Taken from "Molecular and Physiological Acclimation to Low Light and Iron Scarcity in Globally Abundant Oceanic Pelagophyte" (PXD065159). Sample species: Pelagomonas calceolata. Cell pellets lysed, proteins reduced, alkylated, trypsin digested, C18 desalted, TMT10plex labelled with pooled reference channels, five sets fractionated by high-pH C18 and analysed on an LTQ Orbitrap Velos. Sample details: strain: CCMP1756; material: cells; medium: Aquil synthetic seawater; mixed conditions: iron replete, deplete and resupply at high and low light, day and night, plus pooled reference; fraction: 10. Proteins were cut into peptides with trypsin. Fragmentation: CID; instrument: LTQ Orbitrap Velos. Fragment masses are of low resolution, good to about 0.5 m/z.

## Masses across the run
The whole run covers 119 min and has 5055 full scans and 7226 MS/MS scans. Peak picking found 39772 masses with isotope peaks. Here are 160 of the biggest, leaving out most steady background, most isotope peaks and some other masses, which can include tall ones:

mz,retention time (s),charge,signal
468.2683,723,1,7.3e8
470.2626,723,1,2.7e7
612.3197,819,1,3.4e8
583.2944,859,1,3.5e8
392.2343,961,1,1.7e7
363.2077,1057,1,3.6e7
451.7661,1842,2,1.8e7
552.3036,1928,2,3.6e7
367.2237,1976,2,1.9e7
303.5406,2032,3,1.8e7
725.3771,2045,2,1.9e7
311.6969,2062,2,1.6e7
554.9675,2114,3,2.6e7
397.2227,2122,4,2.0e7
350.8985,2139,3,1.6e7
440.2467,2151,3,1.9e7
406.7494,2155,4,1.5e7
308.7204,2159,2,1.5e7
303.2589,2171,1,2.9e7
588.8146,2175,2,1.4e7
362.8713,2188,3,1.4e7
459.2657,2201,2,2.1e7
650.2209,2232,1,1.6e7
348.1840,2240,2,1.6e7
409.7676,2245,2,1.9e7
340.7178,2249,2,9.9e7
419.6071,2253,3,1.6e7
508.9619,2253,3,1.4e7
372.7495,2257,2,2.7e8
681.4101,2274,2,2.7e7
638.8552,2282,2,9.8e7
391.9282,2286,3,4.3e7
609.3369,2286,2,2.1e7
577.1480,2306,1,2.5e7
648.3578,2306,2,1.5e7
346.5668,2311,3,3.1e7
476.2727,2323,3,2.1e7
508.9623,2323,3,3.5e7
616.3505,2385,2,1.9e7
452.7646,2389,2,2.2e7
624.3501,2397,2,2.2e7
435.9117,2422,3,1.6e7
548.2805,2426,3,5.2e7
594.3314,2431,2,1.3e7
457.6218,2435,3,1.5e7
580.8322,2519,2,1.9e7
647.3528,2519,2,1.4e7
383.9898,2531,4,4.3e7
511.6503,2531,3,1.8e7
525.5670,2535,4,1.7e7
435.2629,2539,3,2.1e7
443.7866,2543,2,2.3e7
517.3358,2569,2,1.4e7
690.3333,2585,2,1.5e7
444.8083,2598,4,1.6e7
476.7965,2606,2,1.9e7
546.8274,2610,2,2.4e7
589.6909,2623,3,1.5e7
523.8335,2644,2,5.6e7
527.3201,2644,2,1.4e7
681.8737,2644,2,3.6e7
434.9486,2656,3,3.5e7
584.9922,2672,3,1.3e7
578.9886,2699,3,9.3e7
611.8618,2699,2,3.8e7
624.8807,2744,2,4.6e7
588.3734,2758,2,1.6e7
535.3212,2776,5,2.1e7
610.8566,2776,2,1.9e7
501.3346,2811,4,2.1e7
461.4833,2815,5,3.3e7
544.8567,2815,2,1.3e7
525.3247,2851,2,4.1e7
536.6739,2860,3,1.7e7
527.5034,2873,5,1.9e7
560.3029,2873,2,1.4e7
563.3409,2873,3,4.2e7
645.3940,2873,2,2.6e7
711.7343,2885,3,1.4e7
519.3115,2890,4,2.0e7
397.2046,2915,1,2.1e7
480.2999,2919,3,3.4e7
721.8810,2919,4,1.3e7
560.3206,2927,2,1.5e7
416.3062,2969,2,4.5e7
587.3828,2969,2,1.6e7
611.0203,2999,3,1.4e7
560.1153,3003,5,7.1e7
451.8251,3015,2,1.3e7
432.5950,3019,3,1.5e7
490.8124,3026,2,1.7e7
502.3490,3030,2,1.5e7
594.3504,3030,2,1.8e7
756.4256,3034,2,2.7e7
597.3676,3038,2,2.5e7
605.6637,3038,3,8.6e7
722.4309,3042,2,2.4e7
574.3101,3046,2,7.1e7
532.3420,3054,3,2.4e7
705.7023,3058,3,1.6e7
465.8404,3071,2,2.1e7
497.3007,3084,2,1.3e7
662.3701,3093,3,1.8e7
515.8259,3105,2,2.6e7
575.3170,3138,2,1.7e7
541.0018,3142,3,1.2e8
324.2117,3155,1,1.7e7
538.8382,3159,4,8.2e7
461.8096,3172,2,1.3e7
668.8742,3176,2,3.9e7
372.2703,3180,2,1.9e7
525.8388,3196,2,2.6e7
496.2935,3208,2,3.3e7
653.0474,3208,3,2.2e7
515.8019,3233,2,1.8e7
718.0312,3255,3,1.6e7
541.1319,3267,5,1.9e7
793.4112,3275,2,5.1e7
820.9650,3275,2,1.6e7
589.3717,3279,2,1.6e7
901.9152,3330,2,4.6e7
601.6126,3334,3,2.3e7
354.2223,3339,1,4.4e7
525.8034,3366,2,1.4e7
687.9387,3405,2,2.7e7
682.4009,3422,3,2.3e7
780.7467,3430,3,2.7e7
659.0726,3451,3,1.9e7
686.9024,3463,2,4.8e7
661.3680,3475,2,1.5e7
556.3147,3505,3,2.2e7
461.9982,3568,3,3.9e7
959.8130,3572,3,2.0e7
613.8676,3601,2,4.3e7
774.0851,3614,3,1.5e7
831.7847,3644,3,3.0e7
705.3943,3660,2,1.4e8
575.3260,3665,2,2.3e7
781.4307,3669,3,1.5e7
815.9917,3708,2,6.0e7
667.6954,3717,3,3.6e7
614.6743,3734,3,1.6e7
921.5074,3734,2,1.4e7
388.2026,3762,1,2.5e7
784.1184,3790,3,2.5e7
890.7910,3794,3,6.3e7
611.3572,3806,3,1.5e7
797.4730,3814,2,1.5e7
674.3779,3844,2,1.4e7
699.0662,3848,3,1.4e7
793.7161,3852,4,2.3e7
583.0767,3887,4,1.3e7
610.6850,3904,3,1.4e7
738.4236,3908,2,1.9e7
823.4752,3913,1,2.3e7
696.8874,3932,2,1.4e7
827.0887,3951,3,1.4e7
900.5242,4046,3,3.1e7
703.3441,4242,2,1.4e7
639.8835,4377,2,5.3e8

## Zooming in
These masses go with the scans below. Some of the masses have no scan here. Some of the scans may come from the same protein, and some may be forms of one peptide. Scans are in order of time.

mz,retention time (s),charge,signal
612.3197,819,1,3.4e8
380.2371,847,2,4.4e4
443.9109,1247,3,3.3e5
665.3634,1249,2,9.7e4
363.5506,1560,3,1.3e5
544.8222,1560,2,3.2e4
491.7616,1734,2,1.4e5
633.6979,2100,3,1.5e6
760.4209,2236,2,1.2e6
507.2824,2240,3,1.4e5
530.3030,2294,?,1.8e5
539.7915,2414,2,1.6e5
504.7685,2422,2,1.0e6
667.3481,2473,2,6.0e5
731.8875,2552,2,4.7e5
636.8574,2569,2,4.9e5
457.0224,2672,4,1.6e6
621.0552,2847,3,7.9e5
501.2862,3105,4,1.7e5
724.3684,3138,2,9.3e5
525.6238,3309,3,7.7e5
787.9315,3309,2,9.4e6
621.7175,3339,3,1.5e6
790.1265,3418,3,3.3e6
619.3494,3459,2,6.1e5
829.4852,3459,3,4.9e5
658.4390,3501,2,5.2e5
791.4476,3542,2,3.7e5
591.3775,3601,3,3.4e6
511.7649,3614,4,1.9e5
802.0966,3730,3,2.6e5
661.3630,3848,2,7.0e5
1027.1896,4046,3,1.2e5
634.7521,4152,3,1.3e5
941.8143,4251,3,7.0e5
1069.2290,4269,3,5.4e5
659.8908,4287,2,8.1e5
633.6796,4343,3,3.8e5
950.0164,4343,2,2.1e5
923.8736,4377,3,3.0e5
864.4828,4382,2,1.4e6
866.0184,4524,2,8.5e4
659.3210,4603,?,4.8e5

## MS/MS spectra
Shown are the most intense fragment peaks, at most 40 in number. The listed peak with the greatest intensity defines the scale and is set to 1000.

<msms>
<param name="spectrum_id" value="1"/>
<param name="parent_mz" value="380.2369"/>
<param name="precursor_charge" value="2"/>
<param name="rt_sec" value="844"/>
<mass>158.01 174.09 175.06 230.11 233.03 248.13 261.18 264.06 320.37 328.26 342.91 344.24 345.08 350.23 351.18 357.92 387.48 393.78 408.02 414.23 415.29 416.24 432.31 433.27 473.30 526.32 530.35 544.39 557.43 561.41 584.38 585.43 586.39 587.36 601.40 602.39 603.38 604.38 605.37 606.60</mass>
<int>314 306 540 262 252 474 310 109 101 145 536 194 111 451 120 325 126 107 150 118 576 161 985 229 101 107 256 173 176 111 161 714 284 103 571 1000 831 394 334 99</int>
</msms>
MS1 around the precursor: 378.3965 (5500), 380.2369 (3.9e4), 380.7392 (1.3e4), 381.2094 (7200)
Peak identities: none
Proposed peptide: no reliable match

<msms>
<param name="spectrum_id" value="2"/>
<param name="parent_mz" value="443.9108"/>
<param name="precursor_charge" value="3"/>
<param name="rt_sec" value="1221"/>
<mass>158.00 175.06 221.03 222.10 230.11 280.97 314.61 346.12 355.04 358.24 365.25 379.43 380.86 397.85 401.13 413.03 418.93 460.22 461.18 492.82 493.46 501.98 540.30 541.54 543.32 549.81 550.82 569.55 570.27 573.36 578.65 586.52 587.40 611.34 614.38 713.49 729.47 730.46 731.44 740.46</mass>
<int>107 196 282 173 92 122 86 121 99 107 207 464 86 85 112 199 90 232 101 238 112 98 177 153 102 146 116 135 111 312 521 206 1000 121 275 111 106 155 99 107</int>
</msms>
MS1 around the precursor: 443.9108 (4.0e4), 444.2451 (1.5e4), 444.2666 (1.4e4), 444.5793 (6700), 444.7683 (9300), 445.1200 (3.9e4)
Peak identities: y1+ +R = 175.06; y3+ +NG = 346.12; y4+ +N = 460.22; y5+ +I = 573.36; b5++ = 379.43; b7++ +IN = 492.82; b8++ +N = 549.81; b9++ +G = 578.65; b3-NH3+ = 540.30; b4-NH3+ = 611.34
Proposed peptide: [TMT6plex]-GRNAEINNGR
Assignment confidence: 99%

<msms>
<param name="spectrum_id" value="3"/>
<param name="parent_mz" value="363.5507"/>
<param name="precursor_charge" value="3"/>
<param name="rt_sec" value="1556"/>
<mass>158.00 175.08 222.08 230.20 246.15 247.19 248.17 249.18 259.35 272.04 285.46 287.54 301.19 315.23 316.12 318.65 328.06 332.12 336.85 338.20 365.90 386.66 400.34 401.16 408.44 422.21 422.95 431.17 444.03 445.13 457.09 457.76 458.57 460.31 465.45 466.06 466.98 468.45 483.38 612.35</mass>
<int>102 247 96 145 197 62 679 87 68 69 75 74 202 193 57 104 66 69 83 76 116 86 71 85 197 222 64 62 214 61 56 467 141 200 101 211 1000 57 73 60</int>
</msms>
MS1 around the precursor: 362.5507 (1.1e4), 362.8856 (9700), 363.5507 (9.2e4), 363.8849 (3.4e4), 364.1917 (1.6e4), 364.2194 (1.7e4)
Peak identities: y1+ +R = 175.08; y2+ +A = 246.15; y4+ +TI = 460.31; b5++ = 365.90; b6++ +I = 422.21; b7++ +A = 457.76; y1-NH3+ = 158.00; b3-NH3+ = 483.38; b4-NH3+ = 612.35
Proposed peptide: [TMT6plex]-GRGETIAR
Assignment confidence: 90%

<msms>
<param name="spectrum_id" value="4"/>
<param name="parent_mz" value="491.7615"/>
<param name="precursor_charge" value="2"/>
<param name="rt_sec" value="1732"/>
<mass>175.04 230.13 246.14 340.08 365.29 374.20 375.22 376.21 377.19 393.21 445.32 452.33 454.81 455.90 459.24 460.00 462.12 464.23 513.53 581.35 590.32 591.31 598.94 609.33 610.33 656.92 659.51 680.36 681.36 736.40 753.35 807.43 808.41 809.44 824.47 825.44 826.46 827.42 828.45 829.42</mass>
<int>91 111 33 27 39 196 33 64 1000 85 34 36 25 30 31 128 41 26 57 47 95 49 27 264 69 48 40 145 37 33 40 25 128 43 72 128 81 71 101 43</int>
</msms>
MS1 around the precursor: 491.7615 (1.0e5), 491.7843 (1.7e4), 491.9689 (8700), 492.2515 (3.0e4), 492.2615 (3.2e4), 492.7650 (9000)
Peak identities: none
Proposed peptide: no peptide assigned

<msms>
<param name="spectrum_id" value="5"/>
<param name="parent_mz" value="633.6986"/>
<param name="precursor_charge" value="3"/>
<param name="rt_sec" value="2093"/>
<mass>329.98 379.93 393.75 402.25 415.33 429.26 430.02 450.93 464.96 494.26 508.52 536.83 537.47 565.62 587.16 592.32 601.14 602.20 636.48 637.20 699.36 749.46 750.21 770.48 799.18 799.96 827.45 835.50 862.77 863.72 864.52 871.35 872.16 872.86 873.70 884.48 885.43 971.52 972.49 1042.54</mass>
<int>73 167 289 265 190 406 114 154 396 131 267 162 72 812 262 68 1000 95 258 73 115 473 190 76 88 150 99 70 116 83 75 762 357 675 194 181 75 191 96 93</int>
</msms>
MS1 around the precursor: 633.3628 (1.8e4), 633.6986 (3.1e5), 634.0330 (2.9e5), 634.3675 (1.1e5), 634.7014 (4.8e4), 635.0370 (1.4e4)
Peak identities: y3+ +VQR = 402.25; y6+ +APE = 699.36; y7+ +A = 770.48; y8+ +G = 827.45; y9+ +G = 884.48; y10+ +S = 971.52; y11+ +A = 1042.54; y14++ +K[TMT6plex]QA = 799.96; b2++ +[TMT6plex]-AK[TMT6plex] = 329.98; b3++ +Q = 393.75; b4++ +A = 429.26; b5++ +A = 464.96; b6++ +S = 508.52; b7++ +G = 536.83; b8++ +G = 565.62; b9++ +A = 601.14; b10++ +A = 636.48; b12++ +PE = 749.46; b13++ +V = 799.18; y9+ isotope = 885.43; y10+ isotope = 972.49
Proposed peptide: [TMT6plex]-AK[TMT6plex]QAASGGAAPEVQR
Assignment confidence: 99%

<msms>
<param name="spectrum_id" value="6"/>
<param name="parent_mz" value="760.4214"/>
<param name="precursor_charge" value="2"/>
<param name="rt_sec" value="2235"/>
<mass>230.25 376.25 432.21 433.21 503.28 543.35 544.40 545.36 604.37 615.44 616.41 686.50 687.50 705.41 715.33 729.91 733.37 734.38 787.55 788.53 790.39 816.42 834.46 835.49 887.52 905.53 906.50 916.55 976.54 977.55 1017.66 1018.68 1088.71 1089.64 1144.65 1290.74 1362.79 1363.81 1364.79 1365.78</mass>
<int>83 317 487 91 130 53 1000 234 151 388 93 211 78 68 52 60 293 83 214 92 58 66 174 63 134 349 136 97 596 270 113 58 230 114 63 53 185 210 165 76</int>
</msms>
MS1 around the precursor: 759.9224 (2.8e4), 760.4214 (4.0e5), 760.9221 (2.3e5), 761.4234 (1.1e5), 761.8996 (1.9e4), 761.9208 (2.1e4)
Peak identities: y1+ +K[TMT6plex] = 376.25; y3+ +PA = 544.40; y4+ +A = 615.44; y5+ +A = 686.50; y6+ +T = 787.55; y7+ +E = 916.55; y8+ +T = 1017.66; y9+ +A = 1088.71; b2+ +[TMT6plex]-SD = 432.21; b3+ +A = 503.28; b4+ +T = 604.37; b5+ +E = 733.37; b6+ +T = 834.46; b7+ +A = 905.53; b8+ +A = 976.54; b10+ +PA = 1144.65; b5-H2O+ = 715.33; b6-H2O+ = 816.42; b7-H2O+ = 887.52; a5+ = 705.41; b2+ isotope = 433.21; y3+ isotope = 545.36; y4+ isotope = 616.41; y5+ isotope = 687.50; b5+ isotope = 734.38; y6+ isotope = 788.53; b6+ isotope = 835.49; b7+ isotope = 906.50; b8+ isotope = 977.55; y8+ isotope = 1018.68; y9+ isotope = 1089.64
Proposed peptide: [TMT6plex]-SDATETAAPAK[TMT6plex]
Assignment confidence: 99%

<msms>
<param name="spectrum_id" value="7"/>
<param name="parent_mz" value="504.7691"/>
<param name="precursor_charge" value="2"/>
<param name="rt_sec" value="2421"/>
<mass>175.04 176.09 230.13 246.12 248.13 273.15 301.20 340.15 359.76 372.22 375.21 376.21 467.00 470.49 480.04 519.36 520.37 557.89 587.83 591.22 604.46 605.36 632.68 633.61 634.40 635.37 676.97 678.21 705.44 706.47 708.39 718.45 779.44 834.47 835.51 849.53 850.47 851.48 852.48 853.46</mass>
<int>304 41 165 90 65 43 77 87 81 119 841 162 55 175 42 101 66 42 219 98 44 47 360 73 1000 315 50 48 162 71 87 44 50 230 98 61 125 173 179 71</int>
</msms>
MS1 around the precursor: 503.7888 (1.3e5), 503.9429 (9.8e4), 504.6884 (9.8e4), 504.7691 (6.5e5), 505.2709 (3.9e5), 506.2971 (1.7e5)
Peak identities: y1+ +R = 175.04; y3+ +AE = 375.21; y6+ +AFD = 708.39; b1+ +[TMT6plex]-A = 301.20; b2+ +A = 372.22; b3+ +F = 519.36; b4+ +D = 634.40; b5+ +A = 705.44; b6+ +E = 834.47; a1+ = 273.15; y3+ isotope = 376.21; b4+ isotope = 635.37; b5+ isotope = 706.47; b6+ isotope = 835.51
Proposed peptide: [TMT6plex]-AAFDAER
Assignment confidence: 85%

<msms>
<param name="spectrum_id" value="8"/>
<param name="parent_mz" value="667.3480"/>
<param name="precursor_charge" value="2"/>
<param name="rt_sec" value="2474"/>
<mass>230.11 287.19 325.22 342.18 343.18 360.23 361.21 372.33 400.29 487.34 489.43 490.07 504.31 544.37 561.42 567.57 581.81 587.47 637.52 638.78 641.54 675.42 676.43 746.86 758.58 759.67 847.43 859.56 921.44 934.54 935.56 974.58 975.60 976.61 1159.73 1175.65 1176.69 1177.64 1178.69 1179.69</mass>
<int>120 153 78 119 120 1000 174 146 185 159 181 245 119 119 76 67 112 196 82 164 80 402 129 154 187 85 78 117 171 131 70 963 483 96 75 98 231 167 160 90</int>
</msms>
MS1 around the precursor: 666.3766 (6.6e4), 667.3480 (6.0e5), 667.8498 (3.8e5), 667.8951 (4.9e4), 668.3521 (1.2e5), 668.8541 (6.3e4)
Peak identities: y3+ +QGR = 360.23; y6+ +VTD = 675.42; y8+ +GD = 847.43; y9+ +S = 934.54; b1+ +[TMT6plex]-G = 287.19; b2+ +L = 400.29; b3+ +S = 487.34; b4+ +G = 544.37; b6+ +DV = 758.58; b7+ +T = 859.56; b8+ +D = 974.58; b10+ +QG = 1159.73; y3-H2O+ = 342.18; y3-NH3+ = 343.18; b5-H2O+ = 641.54; a2+ = 372.33; y3+ isotope = 361.21; y6+ isotope = 676.43; b6+ isotope = 759.67; y9+ isotope = 935.56; b8+ isotope = 975.60
Proposed peptide: [TMT6plex]-GLSGDVTDQGR
Assignment confidence: 99%

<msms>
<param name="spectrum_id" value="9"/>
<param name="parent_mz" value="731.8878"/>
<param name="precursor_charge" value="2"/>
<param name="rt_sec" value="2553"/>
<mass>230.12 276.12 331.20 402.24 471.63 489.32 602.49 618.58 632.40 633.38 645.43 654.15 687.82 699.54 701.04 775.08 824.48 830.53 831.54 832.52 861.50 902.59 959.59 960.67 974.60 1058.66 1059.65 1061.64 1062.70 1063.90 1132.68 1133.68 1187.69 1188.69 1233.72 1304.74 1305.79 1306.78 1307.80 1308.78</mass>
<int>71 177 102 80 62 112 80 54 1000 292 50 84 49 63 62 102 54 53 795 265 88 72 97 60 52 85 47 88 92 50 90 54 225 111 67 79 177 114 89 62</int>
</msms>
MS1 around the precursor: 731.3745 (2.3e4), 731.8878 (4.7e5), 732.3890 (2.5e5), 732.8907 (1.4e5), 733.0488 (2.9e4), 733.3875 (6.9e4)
Peak identities: y2+ +TR = 276.12; y6+ = 632.40; y8+ +ND = 861.50; y9+ +L = 974.60; y10+ +S = 1061.64; y11+ +A = 1132.68; b1+ +[TMT6plex]-T = 331.20; b2+ +A = 402.24; b3+ +S = 489.32; b4+ +L = 602.49; b6+ +ND = 831.54; b7+ +A = 902.59; b8+ +G = 959.59; b9+ +V = 1058.66; b10+ +E = 1187.69; b5-NH3+ = 699.54; y6+ isotope = 633.38; b6+ isotope = 832.52; b8+ isotope = 960.67; b9+ isotope = 1059.65; y11+ isotope = 1133.68; b10+ isotope = 1188.69
Proposed peptide: [TMT6plex]-TASLNDAGVETR
Assignment confidence: 99%

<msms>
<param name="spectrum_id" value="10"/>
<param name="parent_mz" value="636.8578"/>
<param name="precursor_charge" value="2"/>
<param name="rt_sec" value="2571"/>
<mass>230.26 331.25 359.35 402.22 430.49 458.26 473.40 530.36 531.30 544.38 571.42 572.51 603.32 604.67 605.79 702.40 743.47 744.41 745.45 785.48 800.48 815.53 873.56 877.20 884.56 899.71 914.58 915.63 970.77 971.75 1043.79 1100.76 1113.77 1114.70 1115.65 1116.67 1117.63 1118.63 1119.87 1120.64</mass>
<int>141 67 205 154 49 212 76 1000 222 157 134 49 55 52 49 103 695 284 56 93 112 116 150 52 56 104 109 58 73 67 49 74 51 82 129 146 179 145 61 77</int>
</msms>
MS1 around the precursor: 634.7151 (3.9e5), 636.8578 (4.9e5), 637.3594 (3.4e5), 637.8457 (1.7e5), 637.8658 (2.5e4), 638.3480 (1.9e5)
Peak identities: y4+ = 473.40; y5+ +G = 530.36; y7+ +GD = 702.40; y8+ +I = 815.53; y9+ +V = 914.58; b1+ +[TMT6plex]-E = 359.35; b2+ +V = 458.26; b3+ +I = 571.42; b5+ +GD = 743.47; b6+ +G = 800.48; b8+ +VA = 970.77; a1+ = 331.25; a2+ = 430.49; y5+ isotope = 531.30; b3+ isotope = 572.51; b5+ isotope = 744.41; y9+ isotope = 915.63
Proposed peptide: [TMT6plex]-EVIGDGVAQR
Assignment confidence: 95%

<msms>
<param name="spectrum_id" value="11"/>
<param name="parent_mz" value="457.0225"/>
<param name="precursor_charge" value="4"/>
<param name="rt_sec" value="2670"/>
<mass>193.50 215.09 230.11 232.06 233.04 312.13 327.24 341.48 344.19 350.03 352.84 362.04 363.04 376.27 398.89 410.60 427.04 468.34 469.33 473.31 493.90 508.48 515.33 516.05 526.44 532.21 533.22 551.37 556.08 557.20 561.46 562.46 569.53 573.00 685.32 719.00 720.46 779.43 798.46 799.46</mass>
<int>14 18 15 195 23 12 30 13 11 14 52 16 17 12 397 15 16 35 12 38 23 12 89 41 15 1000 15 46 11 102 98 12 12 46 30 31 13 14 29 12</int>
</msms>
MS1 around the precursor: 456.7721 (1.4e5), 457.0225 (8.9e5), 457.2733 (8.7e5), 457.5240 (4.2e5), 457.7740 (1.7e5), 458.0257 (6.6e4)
Peak identities: y2+ +GR = 232.06; y4++ +K[TMT6plex]D = 352.84; y7++ +LPD = 515.33; y8++ +D = 573.00; b5++ = 398.89; b8++ +LPD = 561.46; b9+++ +K[TMT6plex] = 493.90; b10+++ +D = 532.21; b2-NH3+ = 468.34; b2-NH3+ isotope = 469.33
Proposed peptide: [TMT6plex]-RVPVDLPDK[TMT6plex]DGR
Assignment confidence: 99%

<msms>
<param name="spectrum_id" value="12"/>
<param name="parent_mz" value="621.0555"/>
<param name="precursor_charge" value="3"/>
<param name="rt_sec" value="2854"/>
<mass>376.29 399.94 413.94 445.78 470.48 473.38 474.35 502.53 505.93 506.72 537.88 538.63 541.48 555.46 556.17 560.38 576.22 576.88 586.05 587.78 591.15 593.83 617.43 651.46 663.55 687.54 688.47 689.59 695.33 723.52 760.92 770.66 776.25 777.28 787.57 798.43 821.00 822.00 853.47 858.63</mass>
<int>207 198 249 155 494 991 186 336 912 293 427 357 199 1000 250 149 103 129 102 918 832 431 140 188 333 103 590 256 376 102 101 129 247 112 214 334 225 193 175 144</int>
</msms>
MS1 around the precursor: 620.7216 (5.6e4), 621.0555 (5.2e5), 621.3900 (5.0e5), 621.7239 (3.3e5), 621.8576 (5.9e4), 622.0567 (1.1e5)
Peak identities: y1+ +K[TMT6plex] = 376.29; y2+ +P = 473.38; y3+ +S = 560.38; y4+ +G = 617.43; y5+ +A = 688.47; y6+ +V = 787.57; y7+ +A = 858.63; b4++ = 445.78; b5++ +L = 502.53; b6++ +A = 537.88; b7++ +V = 587.78; b9++ +AG = 651.46; b10++ +S = 695.33; y2+ isotope = 474.35; y5+ isotope = 689.59
Proposed peptide: [TMT6plex]-M[Oxidation]K[TMT6plex]GVLAVAGSPK[TMT6plex]
Assignment confidence: 99%

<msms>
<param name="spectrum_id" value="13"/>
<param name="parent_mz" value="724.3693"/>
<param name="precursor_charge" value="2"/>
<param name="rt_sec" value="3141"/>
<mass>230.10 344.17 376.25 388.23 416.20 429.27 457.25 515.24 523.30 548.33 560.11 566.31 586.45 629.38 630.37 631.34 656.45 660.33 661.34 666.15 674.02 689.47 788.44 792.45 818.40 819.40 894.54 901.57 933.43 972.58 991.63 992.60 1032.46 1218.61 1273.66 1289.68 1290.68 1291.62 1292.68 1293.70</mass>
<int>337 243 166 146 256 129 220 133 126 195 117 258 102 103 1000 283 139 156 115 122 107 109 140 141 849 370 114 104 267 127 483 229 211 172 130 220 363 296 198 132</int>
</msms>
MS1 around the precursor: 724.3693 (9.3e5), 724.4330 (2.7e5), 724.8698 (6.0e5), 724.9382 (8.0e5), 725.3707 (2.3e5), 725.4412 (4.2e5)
Peak identities: y8+ = 818.40; y9+ +D = 933.43; y10+ +V = 1032.46; b1+ +[TMT6plex]-W = 416.20; b2+ +V = 515.24; b3+ +D = 630.37; b10+ = 1273.66; y4+ or a1+ = 388.23; b3+ isotope = 631.34; y8+ isotope = 819.40
Proposed peptide: [TMT6plex]-WVDVGC[Carbamidomethyl]NAAAR
Assignment confidence: 85%

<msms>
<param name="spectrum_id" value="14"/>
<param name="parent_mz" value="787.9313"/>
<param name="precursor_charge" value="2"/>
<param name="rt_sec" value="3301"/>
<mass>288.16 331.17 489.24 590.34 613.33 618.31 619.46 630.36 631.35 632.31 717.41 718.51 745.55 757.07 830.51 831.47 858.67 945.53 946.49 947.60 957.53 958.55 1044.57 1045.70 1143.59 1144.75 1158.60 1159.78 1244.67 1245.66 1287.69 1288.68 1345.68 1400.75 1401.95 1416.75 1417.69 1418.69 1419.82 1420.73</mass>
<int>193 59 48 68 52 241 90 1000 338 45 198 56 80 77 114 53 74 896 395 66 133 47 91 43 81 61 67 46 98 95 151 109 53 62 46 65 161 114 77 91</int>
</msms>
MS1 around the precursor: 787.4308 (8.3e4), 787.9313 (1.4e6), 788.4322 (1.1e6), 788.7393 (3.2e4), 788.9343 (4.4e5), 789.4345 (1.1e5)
Peak identities: y2+ +IR = 288.16; y5+ +VNE = 630.36; y8+ +VLD = 957.53; y10+ +GE = 1143.59; y11+ +T = 1244.67; b1+ +[TMT6plex]-T = 331.17; b3+ +TG = 489.24; b4+ +E = 618.31; b5+ +V = 717.41; b6+ +L = 830.51; b7+ +D = 945.53; b8+ +V = 1044.57; b9+ +N = 1158.60; b10+ +E = 1287.69; b11+ +I = 1400.75; y5-NH3+ = 613.33; a4+ = 590.34; b4+ isotope = 619.46; y5+ isotope = 631.35; b5+ isotope = 718.51; b6+ isotope = 831.47; b7+ isotope = 946.49; y8+ isotope = 958.55; b8+ isotope = 1045.70; y10+ isotope = 1144.75; b9+ isotope = 1159.78; y11+ isotope = 1245.66; b10+ isotope = 1288.68
Proposed peptide: [TMT6plex]-TTGEVLDVNEIR
Assignment confidence: 99%

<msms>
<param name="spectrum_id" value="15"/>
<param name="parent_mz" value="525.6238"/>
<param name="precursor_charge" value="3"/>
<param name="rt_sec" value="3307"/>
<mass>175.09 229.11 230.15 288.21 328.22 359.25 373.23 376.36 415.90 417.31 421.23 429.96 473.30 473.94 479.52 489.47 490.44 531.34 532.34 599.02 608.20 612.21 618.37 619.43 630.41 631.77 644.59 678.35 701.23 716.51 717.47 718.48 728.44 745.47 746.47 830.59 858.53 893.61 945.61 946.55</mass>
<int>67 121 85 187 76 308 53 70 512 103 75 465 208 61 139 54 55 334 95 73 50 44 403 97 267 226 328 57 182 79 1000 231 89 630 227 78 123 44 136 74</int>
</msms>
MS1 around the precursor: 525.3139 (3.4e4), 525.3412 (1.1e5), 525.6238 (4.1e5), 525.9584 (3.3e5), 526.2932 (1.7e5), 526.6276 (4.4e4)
Same neutral mass as scan 14, at another charge and at about the same time. Shared peaks include scan 14's b3+, b4+, b5+, b6+, b7+, y2+ and y5+.
Peak identities: y1+ +R = 175.09; y2+ +I = 288.21; y3+ +E = 417.31; y4+ +N = 531.34; y5+ +V = 630.41; y6+ +D = 745.47; y6++ = 373.23; y7+ +L = 858.53; y7++ = 429.96; y8++ +V = 479.52; b3+ +[TMT6plex]-TTG = 489.47; b4+ +E = 618.37; b5+ +V = 717.47; b5++ = 359.25; b6+ +L = 830.59; b6++ = 415.90; b7+ +D = 945.61; b7++ = 473.30; b10++ +VNE = 644.59; b11++ +I = 701.23; y6-NH3+ = 728.44; y4+ isotope = 532.34; b4+ isotope = 619.43; b5+ isotope = 718.48; y6+ isotope = 746.47; b7+ isotope = 946.55
Proposed peptide: [TMT6plex]-TTGEVLDVNEIR
Assignment confidence: 99%

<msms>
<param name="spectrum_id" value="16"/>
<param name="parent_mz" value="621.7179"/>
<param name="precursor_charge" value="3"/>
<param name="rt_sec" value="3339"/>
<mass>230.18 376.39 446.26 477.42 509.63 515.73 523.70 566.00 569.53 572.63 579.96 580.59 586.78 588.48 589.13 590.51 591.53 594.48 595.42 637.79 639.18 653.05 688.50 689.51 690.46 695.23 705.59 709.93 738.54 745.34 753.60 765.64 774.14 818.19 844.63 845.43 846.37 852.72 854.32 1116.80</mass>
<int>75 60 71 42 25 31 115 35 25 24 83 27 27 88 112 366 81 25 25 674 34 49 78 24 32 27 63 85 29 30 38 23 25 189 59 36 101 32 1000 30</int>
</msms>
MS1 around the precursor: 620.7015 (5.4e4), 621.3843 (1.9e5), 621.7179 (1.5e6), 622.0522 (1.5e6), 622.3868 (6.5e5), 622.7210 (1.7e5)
Peak identities: y1+ +K[TMT6plex] = 376.39; y2+ +T = 477.42; y3+ +L = 590.51; y4+ +D = 705.59; y6++ +K[TMT6plex]L = 588.48; y7++ +E = 653.05; y8++ +I = 709.93; y9++ +E = 774.14; b2+ +[TMT6plex]-SE = 446.26; b5++ +IEK[TMT6plex] = 523.70; b7++ +LD = 637.79; y3+ isotope = 591.53
Proposed peptide: [TMT6plex]-SEIEK[TMT6plex]LDLTK[TMT6plex]
Assignment confidence: 99%

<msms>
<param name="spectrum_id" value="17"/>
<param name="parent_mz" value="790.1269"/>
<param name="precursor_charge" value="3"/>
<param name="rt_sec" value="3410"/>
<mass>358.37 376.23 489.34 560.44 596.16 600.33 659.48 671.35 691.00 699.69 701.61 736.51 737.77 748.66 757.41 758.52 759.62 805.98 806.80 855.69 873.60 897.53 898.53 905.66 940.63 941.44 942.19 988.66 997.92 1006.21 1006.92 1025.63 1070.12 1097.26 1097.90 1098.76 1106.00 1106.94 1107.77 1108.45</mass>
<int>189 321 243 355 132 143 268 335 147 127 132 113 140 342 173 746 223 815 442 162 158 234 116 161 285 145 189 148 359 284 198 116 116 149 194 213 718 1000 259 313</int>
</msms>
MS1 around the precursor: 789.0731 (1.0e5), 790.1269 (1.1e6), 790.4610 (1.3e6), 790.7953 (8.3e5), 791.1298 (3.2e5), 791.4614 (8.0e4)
Peak identities: y1+ +K[TMT6plex] = 376.23; y2+ +I = 489.34; y3+ +A = 560.44; y4+ +V = 659.48; y5+ +V = 758.52; y6+ +D = 873.60; y7+ +D = 988.66; y12++ = 736.51; y16++ = 942.19; y17++ +Q = 1006.21; b3+ +[TMT6plex]-QQN = 600.33; b4+ +A = 671.35; b6+ +LL = 897.53; b8+ +GA = 1025.63; b11++ +AQR = 691.00; b12++ +D = 748.66; b13++ +D = 805.98; b14++ +V = 855.69; b16++ +VA = 940.63; b1+ or y1-H2O+ = 358.37; y5+ isotope = 759.62; b6+ isotope = 898.53
Proposed peptide: [TMT6plex]-QQNALLGAAQRDDVVAIK[TMT6plex]
Assignment confidence: 99%

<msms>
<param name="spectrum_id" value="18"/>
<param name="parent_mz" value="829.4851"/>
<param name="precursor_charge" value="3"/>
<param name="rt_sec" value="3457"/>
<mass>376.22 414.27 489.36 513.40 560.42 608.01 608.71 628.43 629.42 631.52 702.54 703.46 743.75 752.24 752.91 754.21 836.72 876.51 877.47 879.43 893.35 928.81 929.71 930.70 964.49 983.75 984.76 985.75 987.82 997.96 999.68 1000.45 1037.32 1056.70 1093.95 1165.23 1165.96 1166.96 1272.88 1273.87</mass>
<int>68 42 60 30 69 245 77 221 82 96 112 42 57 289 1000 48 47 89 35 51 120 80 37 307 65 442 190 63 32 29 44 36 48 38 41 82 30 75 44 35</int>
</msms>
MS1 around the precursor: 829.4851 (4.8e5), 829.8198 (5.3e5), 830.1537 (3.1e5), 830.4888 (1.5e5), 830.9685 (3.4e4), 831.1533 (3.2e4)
Peak identities: y1+ +K[TMT6plex] = 376.22; y2+ +L = 489.36; y3+ +A = 560.42; y4+ +A = 631.52; y5+ +A = 702.54; y8+ +PAI = 983.75; y11+ +SSD = 1272.88; y16++ = 987.82; y17++ +V = 1037.32; y18++ +I = 1093.95; b2+ +[TMT6plex]-AI = 414.27; b3+ +V = 513.40; b4+ +D = 628.43; b8++ = 608.01; b11++ +SSD = 752.91; b13++ +PA = 836.72; b15++ +IA = 928.81; b17++ +AA = 999.68; b14++ or y14-NH3++ = 893.35; b4+ isotope = 629.42; y5+ isotope = 703.46; y8+ isotope = 984.76; y11+ isotope = 1273.87
Proposed peptide: [TMT6plex]-AIVDGK[TMT6plex]GDSSDPAIAAALK[TMT6plex]
Assignment confidence: 99%

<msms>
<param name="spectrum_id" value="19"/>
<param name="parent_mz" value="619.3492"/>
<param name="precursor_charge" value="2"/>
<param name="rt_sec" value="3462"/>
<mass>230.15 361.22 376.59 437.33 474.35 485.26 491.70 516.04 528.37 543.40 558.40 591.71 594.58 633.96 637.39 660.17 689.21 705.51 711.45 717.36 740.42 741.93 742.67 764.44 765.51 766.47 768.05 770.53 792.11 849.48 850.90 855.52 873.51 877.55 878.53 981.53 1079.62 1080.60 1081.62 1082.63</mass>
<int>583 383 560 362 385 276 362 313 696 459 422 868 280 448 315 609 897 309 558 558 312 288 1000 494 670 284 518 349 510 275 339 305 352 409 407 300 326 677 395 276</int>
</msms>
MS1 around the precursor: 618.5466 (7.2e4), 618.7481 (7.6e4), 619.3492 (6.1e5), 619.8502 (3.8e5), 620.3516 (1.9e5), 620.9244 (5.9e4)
Peak identities: y6+ = 764.44; y7+ +L = 877.55; b1+ +[TMT6plex]-M = 361.22; b2+ +L = 474.35; b3+ +Y = 637.39; b4+ +Q = 765.51; b4+ isotope = 766.47
Proposed peptide: [TMT6plex]-MLYQLANR
Assignment confidence: 90%

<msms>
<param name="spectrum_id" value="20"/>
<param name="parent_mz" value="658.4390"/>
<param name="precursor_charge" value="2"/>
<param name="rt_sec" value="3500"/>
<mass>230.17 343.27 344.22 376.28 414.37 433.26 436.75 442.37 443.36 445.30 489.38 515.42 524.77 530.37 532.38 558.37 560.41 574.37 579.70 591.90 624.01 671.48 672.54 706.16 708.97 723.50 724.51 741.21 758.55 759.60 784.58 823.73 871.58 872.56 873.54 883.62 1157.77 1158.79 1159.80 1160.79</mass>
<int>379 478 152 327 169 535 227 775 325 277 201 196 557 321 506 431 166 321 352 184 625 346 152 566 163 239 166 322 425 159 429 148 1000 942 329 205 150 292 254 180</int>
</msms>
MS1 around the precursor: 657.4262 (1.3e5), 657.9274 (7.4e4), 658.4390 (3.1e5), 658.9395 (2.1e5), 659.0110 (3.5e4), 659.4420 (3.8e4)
Peak identities: y1+ +K[TMT6plex] = 376.28; y2+ +G = 433.26; y3+ +V = 532.38; y5+ +LI = 758.55; y6+ +I = 871.58; b2+ +[TMT6plex]-TN = 445.30; b3+ +I = 558.37; b4+ +L = 671.48; b5+ +I = 784.58; b6+ +V = 883.62; y3-NH3+ = 515.42; a3+ = 530.37; b4+ isotope = 672.54; y5+ isotope = 759.60
Proposed peptide: [TMT6plex]-TNILIVGK[TMT6plex]
Assignment confidence: 99%

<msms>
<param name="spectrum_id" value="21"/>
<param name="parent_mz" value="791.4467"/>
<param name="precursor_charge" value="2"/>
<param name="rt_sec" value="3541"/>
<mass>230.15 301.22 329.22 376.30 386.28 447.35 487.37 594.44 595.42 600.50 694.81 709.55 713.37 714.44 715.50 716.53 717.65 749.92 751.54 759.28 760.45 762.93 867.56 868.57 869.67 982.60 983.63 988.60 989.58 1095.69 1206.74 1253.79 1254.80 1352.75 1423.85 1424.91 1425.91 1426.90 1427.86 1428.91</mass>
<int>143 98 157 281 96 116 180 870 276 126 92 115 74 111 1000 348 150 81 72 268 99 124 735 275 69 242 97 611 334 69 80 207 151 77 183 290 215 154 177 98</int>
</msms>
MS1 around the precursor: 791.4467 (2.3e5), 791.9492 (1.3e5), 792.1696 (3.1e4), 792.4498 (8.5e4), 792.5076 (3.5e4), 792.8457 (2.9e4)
Peak identities: y1+ +K[TMT6plex] = 376.30; y2+ +A = 447.35; y3+ +F = 594.44; y4+ +D = 709.55; y6+ +AS = 867.56; y7+ +D = 982.60; y8+ +L = 1095.69; y10+ +GT = 1253.79; b1+ +[TMT6plex]-V = 329.22; b2+ +G = 386.28; b3+ +T = 487.37; b4+ +L = 600.50; b5+ +D = 715.50; b8+ +ASD = 988.60; b10+ +FA = 1206.74; a1+ = 301.22; y3+ isotope = 595.42; b5+ isotope = 716.53; y6+ isotope = 868.57; y7+ isotope = 983.63; b8+ isotope = 989.58; y10+ isotope = 1254.80
Proposed peptide: [TMT6plex]-VGTLDASDFAK[TMT6plex]
Assignment confidence: 99%

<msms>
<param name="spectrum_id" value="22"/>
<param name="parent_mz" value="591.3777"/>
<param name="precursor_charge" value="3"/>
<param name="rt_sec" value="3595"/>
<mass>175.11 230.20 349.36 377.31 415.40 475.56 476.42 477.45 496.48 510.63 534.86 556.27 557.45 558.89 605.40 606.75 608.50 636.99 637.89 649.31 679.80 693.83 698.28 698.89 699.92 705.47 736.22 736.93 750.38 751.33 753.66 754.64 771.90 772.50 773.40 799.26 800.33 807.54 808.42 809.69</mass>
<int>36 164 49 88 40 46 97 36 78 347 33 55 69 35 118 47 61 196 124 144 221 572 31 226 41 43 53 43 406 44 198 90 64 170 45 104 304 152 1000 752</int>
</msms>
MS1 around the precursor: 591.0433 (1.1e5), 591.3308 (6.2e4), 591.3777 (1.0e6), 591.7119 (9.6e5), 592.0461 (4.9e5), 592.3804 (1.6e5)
Peak identities: y1+ +R = 175.11; y5+ = 557.45; y7+ +PV = 753.66; y10++ +EGK[TMT6plex] = 649.31; y11++ +V = 698.89; b2+ +[TMT6plex]-FV = 476.42; b3+ +E = 605.40; b5++ +GK[TMT6plex] = 510.63; b6++ +P = 558.89; b7++ +V = 608.50; b8++ +G = 636.99; b9++ +L = 693.83; b10++ +L = 750.38; a1+ = 349.36; b1+ or y7++ = 377.31; b2+ isotope = 477.45; y7+ isotope = 754.64
Proposed peptide: [TMT6plex]-FVEGK[TMT6plex]PVGLLVR
Assignment confidence: 99%

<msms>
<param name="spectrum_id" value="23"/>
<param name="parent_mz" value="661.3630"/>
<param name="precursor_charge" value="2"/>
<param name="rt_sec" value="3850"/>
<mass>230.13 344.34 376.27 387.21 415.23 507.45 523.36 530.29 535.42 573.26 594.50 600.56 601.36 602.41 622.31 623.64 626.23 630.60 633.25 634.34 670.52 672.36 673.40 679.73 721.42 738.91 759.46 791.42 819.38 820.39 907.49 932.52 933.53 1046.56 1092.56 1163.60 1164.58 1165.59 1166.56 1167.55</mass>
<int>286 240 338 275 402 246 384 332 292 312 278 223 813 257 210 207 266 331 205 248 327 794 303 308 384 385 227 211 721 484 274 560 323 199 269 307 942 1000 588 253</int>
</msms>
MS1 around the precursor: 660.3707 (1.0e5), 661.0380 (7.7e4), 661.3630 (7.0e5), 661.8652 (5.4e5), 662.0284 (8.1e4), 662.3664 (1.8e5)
Peak identities: y6+ = 721.42; y7+ +W = 907.49; b2+ +[TMT6plex]-GG = 344.34; b3+ +A = 415.23; b4+ +W = 601.36; b5+ +A = 672.36; b6+ +F = 819.38; b7+ +L = 932.52; b8+ +N = 1046.56; y5-NH3+ = 633.25; a3+ = 387.21; a6+ = 791.42; b4+ isotope = 602.41; b5+ isotope = 673.40; b6+ isotope = 820.39; b7+ isotope = 933.53
Proposed peptide: [TMT6plex]-GGAWAFLNTR
Assignment confidence: 99%

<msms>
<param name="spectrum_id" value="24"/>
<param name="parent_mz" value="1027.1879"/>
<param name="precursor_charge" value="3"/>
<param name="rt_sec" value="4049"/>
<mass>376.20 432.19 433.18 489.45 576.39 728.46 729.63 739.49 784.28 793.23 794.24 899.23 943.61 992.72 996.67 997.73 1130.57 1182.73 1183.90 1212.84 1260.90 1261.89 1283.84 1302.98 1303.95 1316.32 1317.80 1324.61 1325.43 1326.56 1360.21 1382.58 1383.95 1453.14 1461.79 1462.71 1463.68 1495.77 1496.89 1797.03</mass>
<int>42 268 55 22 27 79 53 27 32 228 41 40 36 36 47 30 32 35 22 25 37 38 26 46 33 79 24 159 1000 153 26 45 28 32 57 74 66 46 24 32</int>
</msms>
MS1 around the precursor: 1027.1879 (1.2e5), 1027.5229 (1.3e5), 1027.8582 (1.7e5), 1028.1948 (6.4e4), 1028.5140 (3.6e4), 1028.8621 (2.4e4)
Peak identities: y1+ +K[TMT6plex] = 376.20; y3+ +SL = 576.39; y4+ +Y = 739.49; y7+ +SGL = 996.67; y9+ +SE = 1212.84; y11++ +SR = 728.46; y12++ +E = 793.23; y14+ +PD = 1797.03; y14++ = 899.23; y21++ = 1260.90; y23++ +GA = 1324.61; y24++ +N[Deamidated] = 1382.58; b2+ +[TMT6plex]-SN[Deamidated] = 432.19; b10+ = 1182.73; b11+ +T = 1283.84; b13+ +PD = 1495.77; b2+ isotope = 433.18; y7+ isotope = 997.73; b10+ isotope = 1183.90; b13+ isotope = 1496.89
Proposed peptide: [TMT6plex]-SN[Deamidated]GAGGFTLFTPDESRSESGLYSLK[TMT6plex]
Assignment confidence: 95%

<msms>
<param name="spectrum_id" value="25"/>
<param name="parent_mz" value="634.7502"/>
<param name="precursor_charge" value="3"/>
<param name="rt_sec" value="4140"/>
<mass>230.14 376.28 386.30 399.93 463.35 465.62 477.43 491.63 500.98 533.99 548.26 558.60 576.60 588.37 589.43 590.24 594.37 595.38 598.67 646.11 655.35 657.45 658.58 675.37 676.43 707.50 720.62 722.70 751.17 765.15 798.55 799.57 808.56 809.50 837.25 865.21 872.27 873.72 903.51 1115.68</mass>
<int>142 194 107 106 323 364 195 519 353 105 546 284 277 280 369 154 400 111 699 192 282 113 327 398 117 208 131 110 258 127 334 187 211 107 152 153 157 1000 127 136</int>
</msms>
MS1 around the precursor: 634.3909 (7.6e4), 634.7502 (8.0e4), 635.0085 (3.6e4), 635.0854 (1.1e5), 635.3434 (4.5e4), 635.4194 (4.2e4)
Peak identities: y1+ +K[TMT6plex] = 376.28; y2+ +S = 463.35; y3+ +M = 594.37; y4+ +L = 707.50; y5+ +T = 808.56; b3++ +[TMT6plex]-LK[TMT6plex]A = 386.30; b5++ +PL = 491.63; b6++ +L = 548.26; b7++ +T = 598.67; b8++ +L = 655.35; b9++ +M = 720.62; b7-H2O++ = 589.43; b8-H2O++ = 646.11; y3+ isotope = 595.38; y5+ isotope = 809.50
Proposed peptide: [TMT6plex]-LK[TMT6plex]APLLTLMSK[TMT6plex]
Assignment confidence: 99%

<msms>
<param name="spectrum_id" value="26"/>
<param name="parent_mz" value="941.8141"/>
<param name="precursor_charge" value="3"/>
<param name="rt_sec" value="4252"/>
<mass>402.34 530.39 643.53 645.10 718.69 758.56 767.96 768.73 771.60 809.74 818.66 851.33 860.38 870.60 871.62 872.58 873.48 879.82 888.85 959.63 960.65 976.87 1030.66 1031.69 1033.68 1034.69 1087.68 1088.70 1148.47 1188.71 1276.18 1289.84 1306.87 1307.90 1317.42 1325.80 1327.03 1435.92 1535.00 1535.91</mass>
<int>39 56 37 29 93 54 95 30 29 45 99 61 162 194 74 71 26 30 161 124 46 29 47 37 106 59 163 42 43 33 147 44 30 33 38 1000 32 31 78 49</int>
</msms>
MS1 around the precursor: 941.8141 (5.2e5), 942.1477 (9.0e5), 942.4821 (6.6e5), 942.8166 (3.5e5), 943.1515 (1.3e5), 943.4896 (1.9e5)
Peak identities: y3+ +QVR = 402.34; y4+ +Q = 530.39; y5+ +L = 643.53; y6+ +D = 758.56; y8+ +SN = 959.63; y9+ +A = 1030.66; y10+ +G = 1087.68; y11+ +T = 1188.71; y12+ +T = 1289.84; y21++ = 1148.47; b5+ = 771.60; b6+ +V = 870.60; b10+ = 1306.87; b11+ +E = 1435.92; b11++ = 718.69; b12+ +V = 1535.00; b12++ = 767.96; b13++ +T = 818.66; b13-H2O++ = 809.74; b14-H2O++ = 860.38; b15-H2O++ = 888.85; b7+ or b18++ = 1033.68; b6+ isotope = 871.62; y8+ isotope = 960.65; y9+ isotope = 1031.69; y10+ isotope = 1088.70; b12+ isotope = 1535.91
Proposed peptide: [TMT6plex]-VAEELVYGSEEVTTGASNDLQQVR
Assignment confidence: 99%

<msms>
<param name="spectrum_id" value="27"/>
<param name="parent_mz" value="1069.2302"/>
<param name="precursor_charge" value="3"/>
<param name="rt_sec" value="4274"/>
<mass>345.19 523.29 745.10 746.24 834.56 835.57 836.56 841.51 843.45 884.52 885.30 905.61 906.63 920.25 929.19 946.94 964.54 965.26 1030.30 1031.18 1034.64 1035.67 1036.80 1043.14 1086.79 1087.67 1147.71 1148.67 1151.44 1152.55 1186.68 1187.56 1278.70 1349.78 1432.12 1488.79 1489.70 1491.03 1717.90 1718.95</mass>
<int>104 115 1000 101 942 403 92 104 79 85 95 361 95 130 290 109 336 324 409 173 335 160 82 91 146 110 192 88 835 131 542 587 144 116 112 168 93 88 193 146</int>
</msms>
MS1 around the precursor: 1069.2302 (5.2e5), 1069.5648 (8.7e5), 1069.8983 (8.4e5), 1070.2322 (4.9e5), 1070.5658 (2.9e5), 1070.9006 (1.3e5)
Peak identities: y2+ +FK[TMT6plex] = 523.29; y5+ +PTL = 834.56; y6+ +A = 905.61; y7+ +E = 1034.64; y8+ +I = 1147.71; y9+ +M = 1278.70; y10+ +A = 1349.78; y14+ = 1717.90; b1+ +[TMT6plex]-D = 345.19; b5+ = 841.51; b11+ = 1488.79; b11++ = 745.10; b15++ = 929.19; b16++ +A = 964.54; b17++ +M = 1030.30; b18++ +I = 1086.79; b19++ +E = 1151.44; b20++ +A = 1186.68; b14-H2O++ = 884.52; b15-H2O++ = 920.25; y5+ isotope = 835.57; y6+ isotope = 906.63; y7+ isotope = 1035.67; y8+ isotope = 1148.67; b11+ isotope = 1489.70; y14+ isotope = 1718.95
Proposed peptide: [TMT6plex]-DQRPDLATC[Carbamidomethyl]SDPVTAAMIEAPTLFK[TMT6plex]
Assignment confidence: 90%

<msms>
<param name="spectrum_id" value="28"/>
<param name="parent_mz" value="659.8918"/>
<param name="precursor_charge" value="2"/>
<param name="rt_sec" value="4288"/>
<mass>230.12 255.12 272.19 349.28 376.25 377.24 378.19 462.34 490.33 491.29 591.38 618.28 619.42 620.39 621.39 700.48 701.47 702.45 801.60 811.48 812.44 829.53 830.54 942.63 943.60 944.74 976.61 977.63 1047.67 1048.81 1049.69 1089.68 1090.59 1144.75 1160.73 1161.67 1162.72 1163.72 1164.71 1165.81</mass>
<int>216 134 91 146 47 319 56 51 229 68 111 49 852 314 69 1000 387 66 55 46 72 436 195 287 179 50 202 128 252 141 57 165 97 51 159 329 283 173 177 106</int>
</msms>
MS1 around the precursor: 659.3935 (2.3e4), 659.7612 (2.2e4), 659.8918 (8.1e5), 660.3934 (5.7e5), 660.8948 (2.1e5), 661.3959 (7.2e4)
Peak identities: y2+ +PR = 272.19; y6+ = 700.48; y7+ +E = 829.53; y8+ +L = 942.63; b1+ +[TMT6plex]-F = 377.24; b3+ +LE = 619.42; b6+ +PLF = 976.61; b7+ +A = 1047.67; b8+ +P = 1144.75; y2-NH3+ = 255.12; y7-NH3+ = 812.44; a1+ = 349.28; a2+ = 462.34; a3+ = 591.38; a5+ = 801.60; y4+ or b2+ = 490.33; b1+ isotope = 378.19; b3+ isotope = 620.39; y6+ isotope = 701.47; y7+ isotope = 830.54; y8+ isotope = 943.60; b6+ isotope = 977.63; b7+ isotope = 1048.81
Proposed peptide: [TMT6plex]-FLEPLFAPR
Assignment confidence: 99%

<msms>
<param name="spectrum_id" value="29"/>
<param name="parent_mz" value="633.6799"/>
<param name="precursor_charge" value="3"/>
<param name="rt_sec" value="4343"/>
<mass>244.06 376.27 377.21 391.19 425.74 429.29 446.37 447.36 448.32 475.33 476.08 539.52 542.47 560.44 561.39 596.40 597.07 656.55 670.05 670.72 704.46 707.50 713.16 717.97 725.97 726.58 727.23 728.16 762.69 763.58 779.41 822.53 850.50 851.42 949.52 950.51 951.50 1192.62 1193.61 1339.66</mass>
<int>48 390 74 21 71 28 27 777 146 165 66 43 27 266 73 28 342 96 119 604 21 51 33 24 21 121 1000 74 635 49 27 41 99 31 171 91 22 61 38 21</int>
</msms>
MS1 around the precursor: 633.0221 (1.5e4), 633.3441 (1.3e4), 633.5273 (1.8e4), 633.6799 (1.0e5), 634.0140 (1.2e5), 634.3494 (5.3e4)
Peak identities: y1+ +K[TMT6plex] = 376.27; y2+ +A = 447.36; y3+ +I = 560.44; y4+ +F = 707.50; y5+ +D = 822.53; b5+ = 779.41; b6+ +A = 850.50; b6++ = 425.74; b7+ +V = 949.52; b7++ = 475.33; b8++ +Q = 539.52; b9+ +D = 1192.62; b9++ = 597.07; b10+ +F = 1339.66; b10++ = 670.72; b11++ +I = 727.23; b12++ +A = 762.69; y2-H2O+ = 429.29; y3-H2O+ = 542.47; b11-H2O++ = 717.97; y1+ isotope = 377.21; y2+ isotope = 448.32; y3+ isotope = 561.39; b6+ isotope = 851.42; b9+ isotope = 1193.61
Proposed peptide: [TMT6plex]-SGFEEAVQDFIAK[TMT6plex]
Assignment confidence: 99%

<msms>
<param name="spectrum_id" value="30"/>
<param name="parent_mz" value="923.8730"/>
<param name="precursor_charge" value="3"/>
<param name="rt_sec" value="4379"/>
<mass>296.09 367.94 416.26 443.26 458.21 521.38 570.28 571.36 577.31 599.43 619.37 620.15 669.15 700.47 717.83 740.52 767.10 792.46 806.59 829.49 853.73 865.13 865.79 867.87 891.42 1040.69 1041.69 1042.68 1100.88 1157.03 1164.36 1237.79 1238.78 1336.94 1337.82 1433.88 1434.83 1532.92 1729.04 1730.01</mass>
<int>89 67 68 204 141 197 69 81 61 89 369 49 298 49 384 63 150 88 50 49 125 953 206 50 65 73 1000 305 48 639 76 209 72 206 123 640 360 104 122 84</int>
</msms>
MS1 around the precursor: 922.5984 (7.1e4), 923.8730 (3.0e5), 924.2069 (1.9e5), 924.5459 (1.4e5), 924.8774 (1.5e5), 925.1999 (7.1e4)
Peak identities: y4+ = 458.21; y5+ +I = 571.36; y6+ +E = 700.47; y7+ +E = 829.49; y22++ = 1164.36; b3+ +[TMT6plex]-AAA = 443.26; b6++ +PPP = 367.94; b7++ +P = 416.26; b21++ = 1157.03; b15-H2O++ = 806.59; y9++ or b9++ = 521.38; y12++ or b12++ = 669.15; b13++ or y13++ = 717.83; y14++ or b14++ = 767.10; y16++ or b16++ = 865.13; y9+ or b9+ = 1041.69; y11+ or b11+ = 1237.79; b12+ or y12+ = 1336.94; y13+ or b13+ = 1433.88; y14+ or b14+ = 1532.92; y16+ or b16+ = 1729.04
Proposed peptide: [TMT6plex]-AAAPPPPPIPVVPVPVIVEEIPEGR
Assignment confidence: 90%

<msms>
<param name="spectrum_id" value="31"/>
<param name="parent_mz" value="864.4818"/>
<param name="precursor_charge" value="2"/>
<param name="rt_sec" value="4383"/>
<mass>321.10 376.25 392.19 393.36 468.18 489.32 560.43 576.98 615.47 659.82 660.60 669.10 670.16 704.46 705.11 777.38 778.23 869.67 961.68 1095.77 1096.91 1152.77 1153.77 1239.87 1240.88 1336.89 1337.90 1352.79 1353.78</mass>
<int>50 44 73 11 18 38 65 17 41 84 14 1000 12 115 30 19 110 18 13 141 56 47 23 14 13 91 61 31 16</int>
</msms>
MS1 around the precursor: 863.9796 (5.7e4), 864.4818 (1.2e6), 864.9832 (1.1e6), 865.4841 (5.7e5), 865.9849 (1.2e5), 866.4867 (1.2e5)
Peak identities: y1+ +K[TMT6plex] = 376.25; y3+ +AI = 560.43; y6+ +PIV = 869.67; y8+ +PE = 1095.77; y9+ +G = 1152.77; y11+ +PS = 1336.89; y11++ = 669.10; y12++ +A = 704.46; y13++ +F = 778.23; b2+ +[Acetyl]-MF = 321.10; b3+ +A = 392.19; b13+ = 1352.79; y11-H2O++ = 659.82; b6-H2O+ = 615.47; b3+ isotope = 393.36; y8+ isotope = 1096.91; y9+ isotope = 1153.77; y11+ isotope = 1337.90; b13+ isotope = 1353.78
Proposed peptide: [Acetyl]-MFAPSGPEPIVAIK[TMT6plex]
Assignment confidence: 99%

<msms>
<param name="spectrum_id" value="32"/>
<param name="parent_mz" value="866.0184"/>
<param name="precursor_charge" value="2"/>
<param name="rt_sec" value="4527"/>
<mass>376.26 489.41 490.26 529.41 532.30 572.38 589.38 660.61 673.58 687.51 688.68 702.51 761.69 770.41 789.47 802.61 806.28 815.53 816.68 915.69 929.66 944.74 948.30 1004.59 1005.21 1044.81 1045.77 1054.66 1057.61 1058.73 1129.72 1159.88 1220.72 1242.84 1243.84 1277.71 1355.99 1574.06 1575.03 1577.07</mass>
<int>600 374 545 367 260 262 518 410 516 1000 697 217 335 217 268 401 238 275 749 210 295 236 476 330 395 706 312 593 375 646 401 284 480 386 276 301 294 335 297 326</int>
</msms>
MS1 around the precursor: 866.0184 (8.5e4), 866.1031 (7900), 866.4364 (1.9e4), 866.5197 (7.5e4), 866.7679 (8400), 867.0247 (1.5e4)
Peak identities: y1+ +K[TMT6plex] = 376.26; y2+ +L = 489.41; y4+ +AL = 673.58; y5+ +E = 802.61; y6+ +I = 915.69; y7+ +E = 1044.81; y8+ +D = 1159.88; b3+ +[TMT6plex]-TLQ = 572.38; b4+ +D = 687.51; b5+ +E = 816.68; b6+ +I = 929.66; b7+ +E = 1058.73; b8+ +A = 1129.72; b9+ +L = 1242.84; b10+ +L = 1355.99; y7+ isotope = 1045.77; b9+ isotope = 1243.84
Proposed peptide: [TMT6plex]-TLQDEIEALLK[TMT6plex]
Assignment confidence: 99%

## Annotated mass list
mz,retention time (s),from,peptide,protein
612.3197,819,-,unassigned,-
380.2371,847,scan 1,unassigned,-
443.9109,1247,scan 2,[TMT6plex]-GRNAEINNGR,Plastid light harvesting protein (A0A8J2SY82)
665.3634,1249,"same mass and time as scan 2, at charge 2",[TMT6plex]-GRNAEINNGR,Plastid light harvesting protein (A0A8J2SY82)
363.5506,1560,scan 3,[TMT6plex]-GRGETIAR,PARP-type domain-containing protein (A0A8J2SAB5)
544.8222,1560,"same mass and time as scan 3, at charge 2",[TMT6plex]-GRGETIAR,PARP-type domain-containing protein (A0A8J2SAB5)
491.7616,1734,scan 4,unassigned,-
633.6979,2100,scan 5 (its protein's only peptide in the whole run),[TMT6plex]-AK[TMT6plex]QAASGGAAPEVQR,Uncharacterized protein (A0A7S4E7A7) (rests on one peptide)
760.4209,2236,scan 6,[TMT6plex]-SDATETAAPAK[TMT6plex],Plastid light harvesting protein (A0A8J2SY82)
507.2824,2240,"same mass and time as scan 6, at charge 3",[TMT6plex]-SDATETAAPAK[TMT6plex],Plastid light harvesting protein (A0A8J2SY82)
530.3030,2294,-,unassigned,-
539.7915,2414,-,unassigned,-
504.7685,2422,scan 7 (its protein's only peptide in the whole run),[TMT6plex]-AAFDAER,Uncharacterized protein (A0A7S4E4C2) (rests on one peptide)
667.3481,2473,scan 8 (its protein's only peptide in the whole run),[TMT6plex]-GLSGDVTDQGR,Calmodulin-lysine N-methyltransferase (A0A8J2SR76) (rests on one peptide)
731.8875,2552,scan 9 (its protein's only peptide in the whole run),[TMT6plex]-TASLNDAGVETR,Calmodulin-lysine N-methyltransferase (A0A8J2SIM6) (rests on one peptide)
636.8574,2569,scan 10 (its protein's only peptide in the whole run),[TMT6plex]-EVIGDGVAQR,Uncharacterized protein (A0A7S4E2K1) (rests on one peptide)
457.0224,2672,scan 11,[TMT6plex]-RVPVDLPDK[TMT6plex]DGR,AAA+ ATPase domain-containing protein (A0A8J2SLW6)
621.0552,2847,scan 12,[TMT6plex]-M[Oxidation]K[TMT6plex]GVLAVAGSPK[TMT6plex],CobW C-terminal domain-containing protein (A0A8J2T061)
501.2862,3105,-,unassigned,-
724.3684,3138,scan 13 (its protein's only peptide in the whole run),[TMT6plex]-WVDVGC[Carbamidomethyl]NAAAR,C-type lectin domain-containing protein (A0A8J2SZU0) (rests on one peptide)
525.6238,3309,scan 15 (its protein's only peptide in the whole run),[TMT6plex]-TTGEVLDVNEIR,Large ribosomal subunit protein eL20 domain-containing protein (A0A7S3ZKT9) (rests on one peptide)
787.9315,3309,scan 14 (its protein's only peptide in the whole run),[TMT6plex]-TTGEVLDVNEIR,Large ribosomal subunit protein eL20 domain-containing protein (A0A7S3ZKT9) (rests on one peptide)
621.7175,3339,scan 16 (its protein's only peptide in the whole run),[TMT6plex]-SEIEK[TMT6plex]LDLTK[TMT6plex],Proteasome subunit alpha type (A0A7S4E6P3) (rests on one peptide)
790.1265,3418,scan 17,[TMT6plex]-QQNALLGAAQRDDVVAIK[TMT6plex],CobW C-terminal domain-containing protein (A0A8J2T061)
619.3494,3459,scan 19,[TMT6plex]-MLYQLANR,phenylalanine--tRNA ligase (A0A7S4E4G2)
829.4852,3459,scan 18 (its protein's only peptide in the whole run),[TMT6plex]-AIVDGK[TMT6plex]GDSSDPAIAAALK[TMT6plex],PABS domain-containing protein (A0A7S4A7K5) (rests on one peptide)
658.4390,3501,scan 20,[TMT6plex]-TNILIVGK[TMT6plex],PARP-type domain-containing protein (A0A8J2SAB5)
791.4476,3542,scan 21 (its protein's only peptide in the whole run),[TMT6plex]-VGTLDASDFAK[TMT6plex],sulfite oxidase (A0A7S4ECC1) (rests on one peptide)
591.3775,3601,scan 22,[TMT6plex]-FVEGK[TMT6plex]PVGLLVR,Photosystem II reaction center Psb28 protein (A0A8J2SUI5)
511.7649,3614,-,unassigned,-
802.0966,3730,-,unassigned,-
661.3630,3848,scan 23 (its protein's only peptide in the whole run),[TMT6plex]-GGAWAFLNTR,BspA family leucine-rich repeat surface protein (A0A7S4A155) (rests on one peptide)
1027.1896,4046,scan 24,[TMT6plex]-SN[Deamidated]GAGGFTLFTPDESRSESGLYSLK[TMT6plex],AAA+ ATPase domain-containing protein (A0A8J2SLW6)
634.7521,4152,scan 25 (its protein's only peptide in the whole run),[TMT6plex]-LK[TMT6plex]APLLTLMSK[TMT6plex],Beta-adaptin appendage C-terminal subdomain domain-containing protein (A0A7S4ED65) (rests on one peptide)
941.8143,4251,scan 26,[TMT6plex]-VAEELVYGSEEVTTGASNDLQQVR,AAA+ ATPase domain-containing protein (A0A8J2SLW6)
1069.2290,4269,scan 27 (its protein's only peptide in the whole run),[TMT6plex]-DQRPDLATC[Carbamidomethyl]SDPVTAAMIEAPTLFK[TMT6plex],Uncharacterized protein (A0A8J2S6R7) (rests on one peptide)
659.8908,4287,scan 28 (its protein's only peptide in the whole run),[TMT6plex]-FLEPLFAPR,UBA domain-containing protein (A0A8J2X274) (rests on one peptide)
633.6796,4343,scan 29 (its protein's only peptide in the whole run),[TMT6plex]-SGFEEAVQDFIAK[TMT6plex],Hsp90 chaperone protein kinase-targeting subunit (A0A8J2SBH0) (rests on one peptide)
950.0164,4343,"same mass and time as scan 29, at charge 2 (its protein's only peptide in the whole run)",[TMT6plex]-SGFEEAVQDFIAK[TMT6plex],Hsp90 chaperone protein kinase-targeting subunit (A0A8J2SBH0) (rests on one peptide)
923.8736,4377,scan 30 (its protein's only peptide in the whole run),[TMT6plex]-AAAPPPPPIPVVPVPVIVEEIPEGR,Uncharacterized protein (A0A8J2WQW8) (rests on one peptide)
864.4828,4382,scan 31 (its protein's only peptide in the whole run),[Acetyl]-MFAPSGPEPIVAIK[TMT6plex],Pru domain-containing protein (A0A8J2SXZ7) (rests on one peptide)
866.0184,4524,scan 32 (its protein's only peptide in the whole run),[TMT6plex]-TLQDEIEALLK[TMT6plex],J domain-containing protein (A0A8J2SKV2) (rests on one peptide)
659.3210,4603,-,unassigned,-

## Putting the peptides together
- Scans 2 and 6: 2 peptides of Plastid light harvesting protein (PECAL_4P25700, A0A8J2SY82). These scans cover residues 30-40 and 214-223 of its 271 residues.
- Scans 3 and 20: 2 peptides of PARP-type domain-containing protein (PECAL_1P29730, A0A8J2SAB5). These scans cover residues 2-9 and 347-354 of its 808 residues.
- Scans 11, 24 and 26: 3 peptides of AAA+ ATPase domain-containing protein (PECAL_2P26310, A0A8J2SLW6). These scans cover residues 375-386, 499-523 and 537-560 of its 671 residues.
- Scans 12 and 17: 2 peptides of CobW C-terminal domain-containing protein (PECAL_6P10710, A0A8J2T061). These scans cover residues 279-290 and 360-377 of its 493 residues.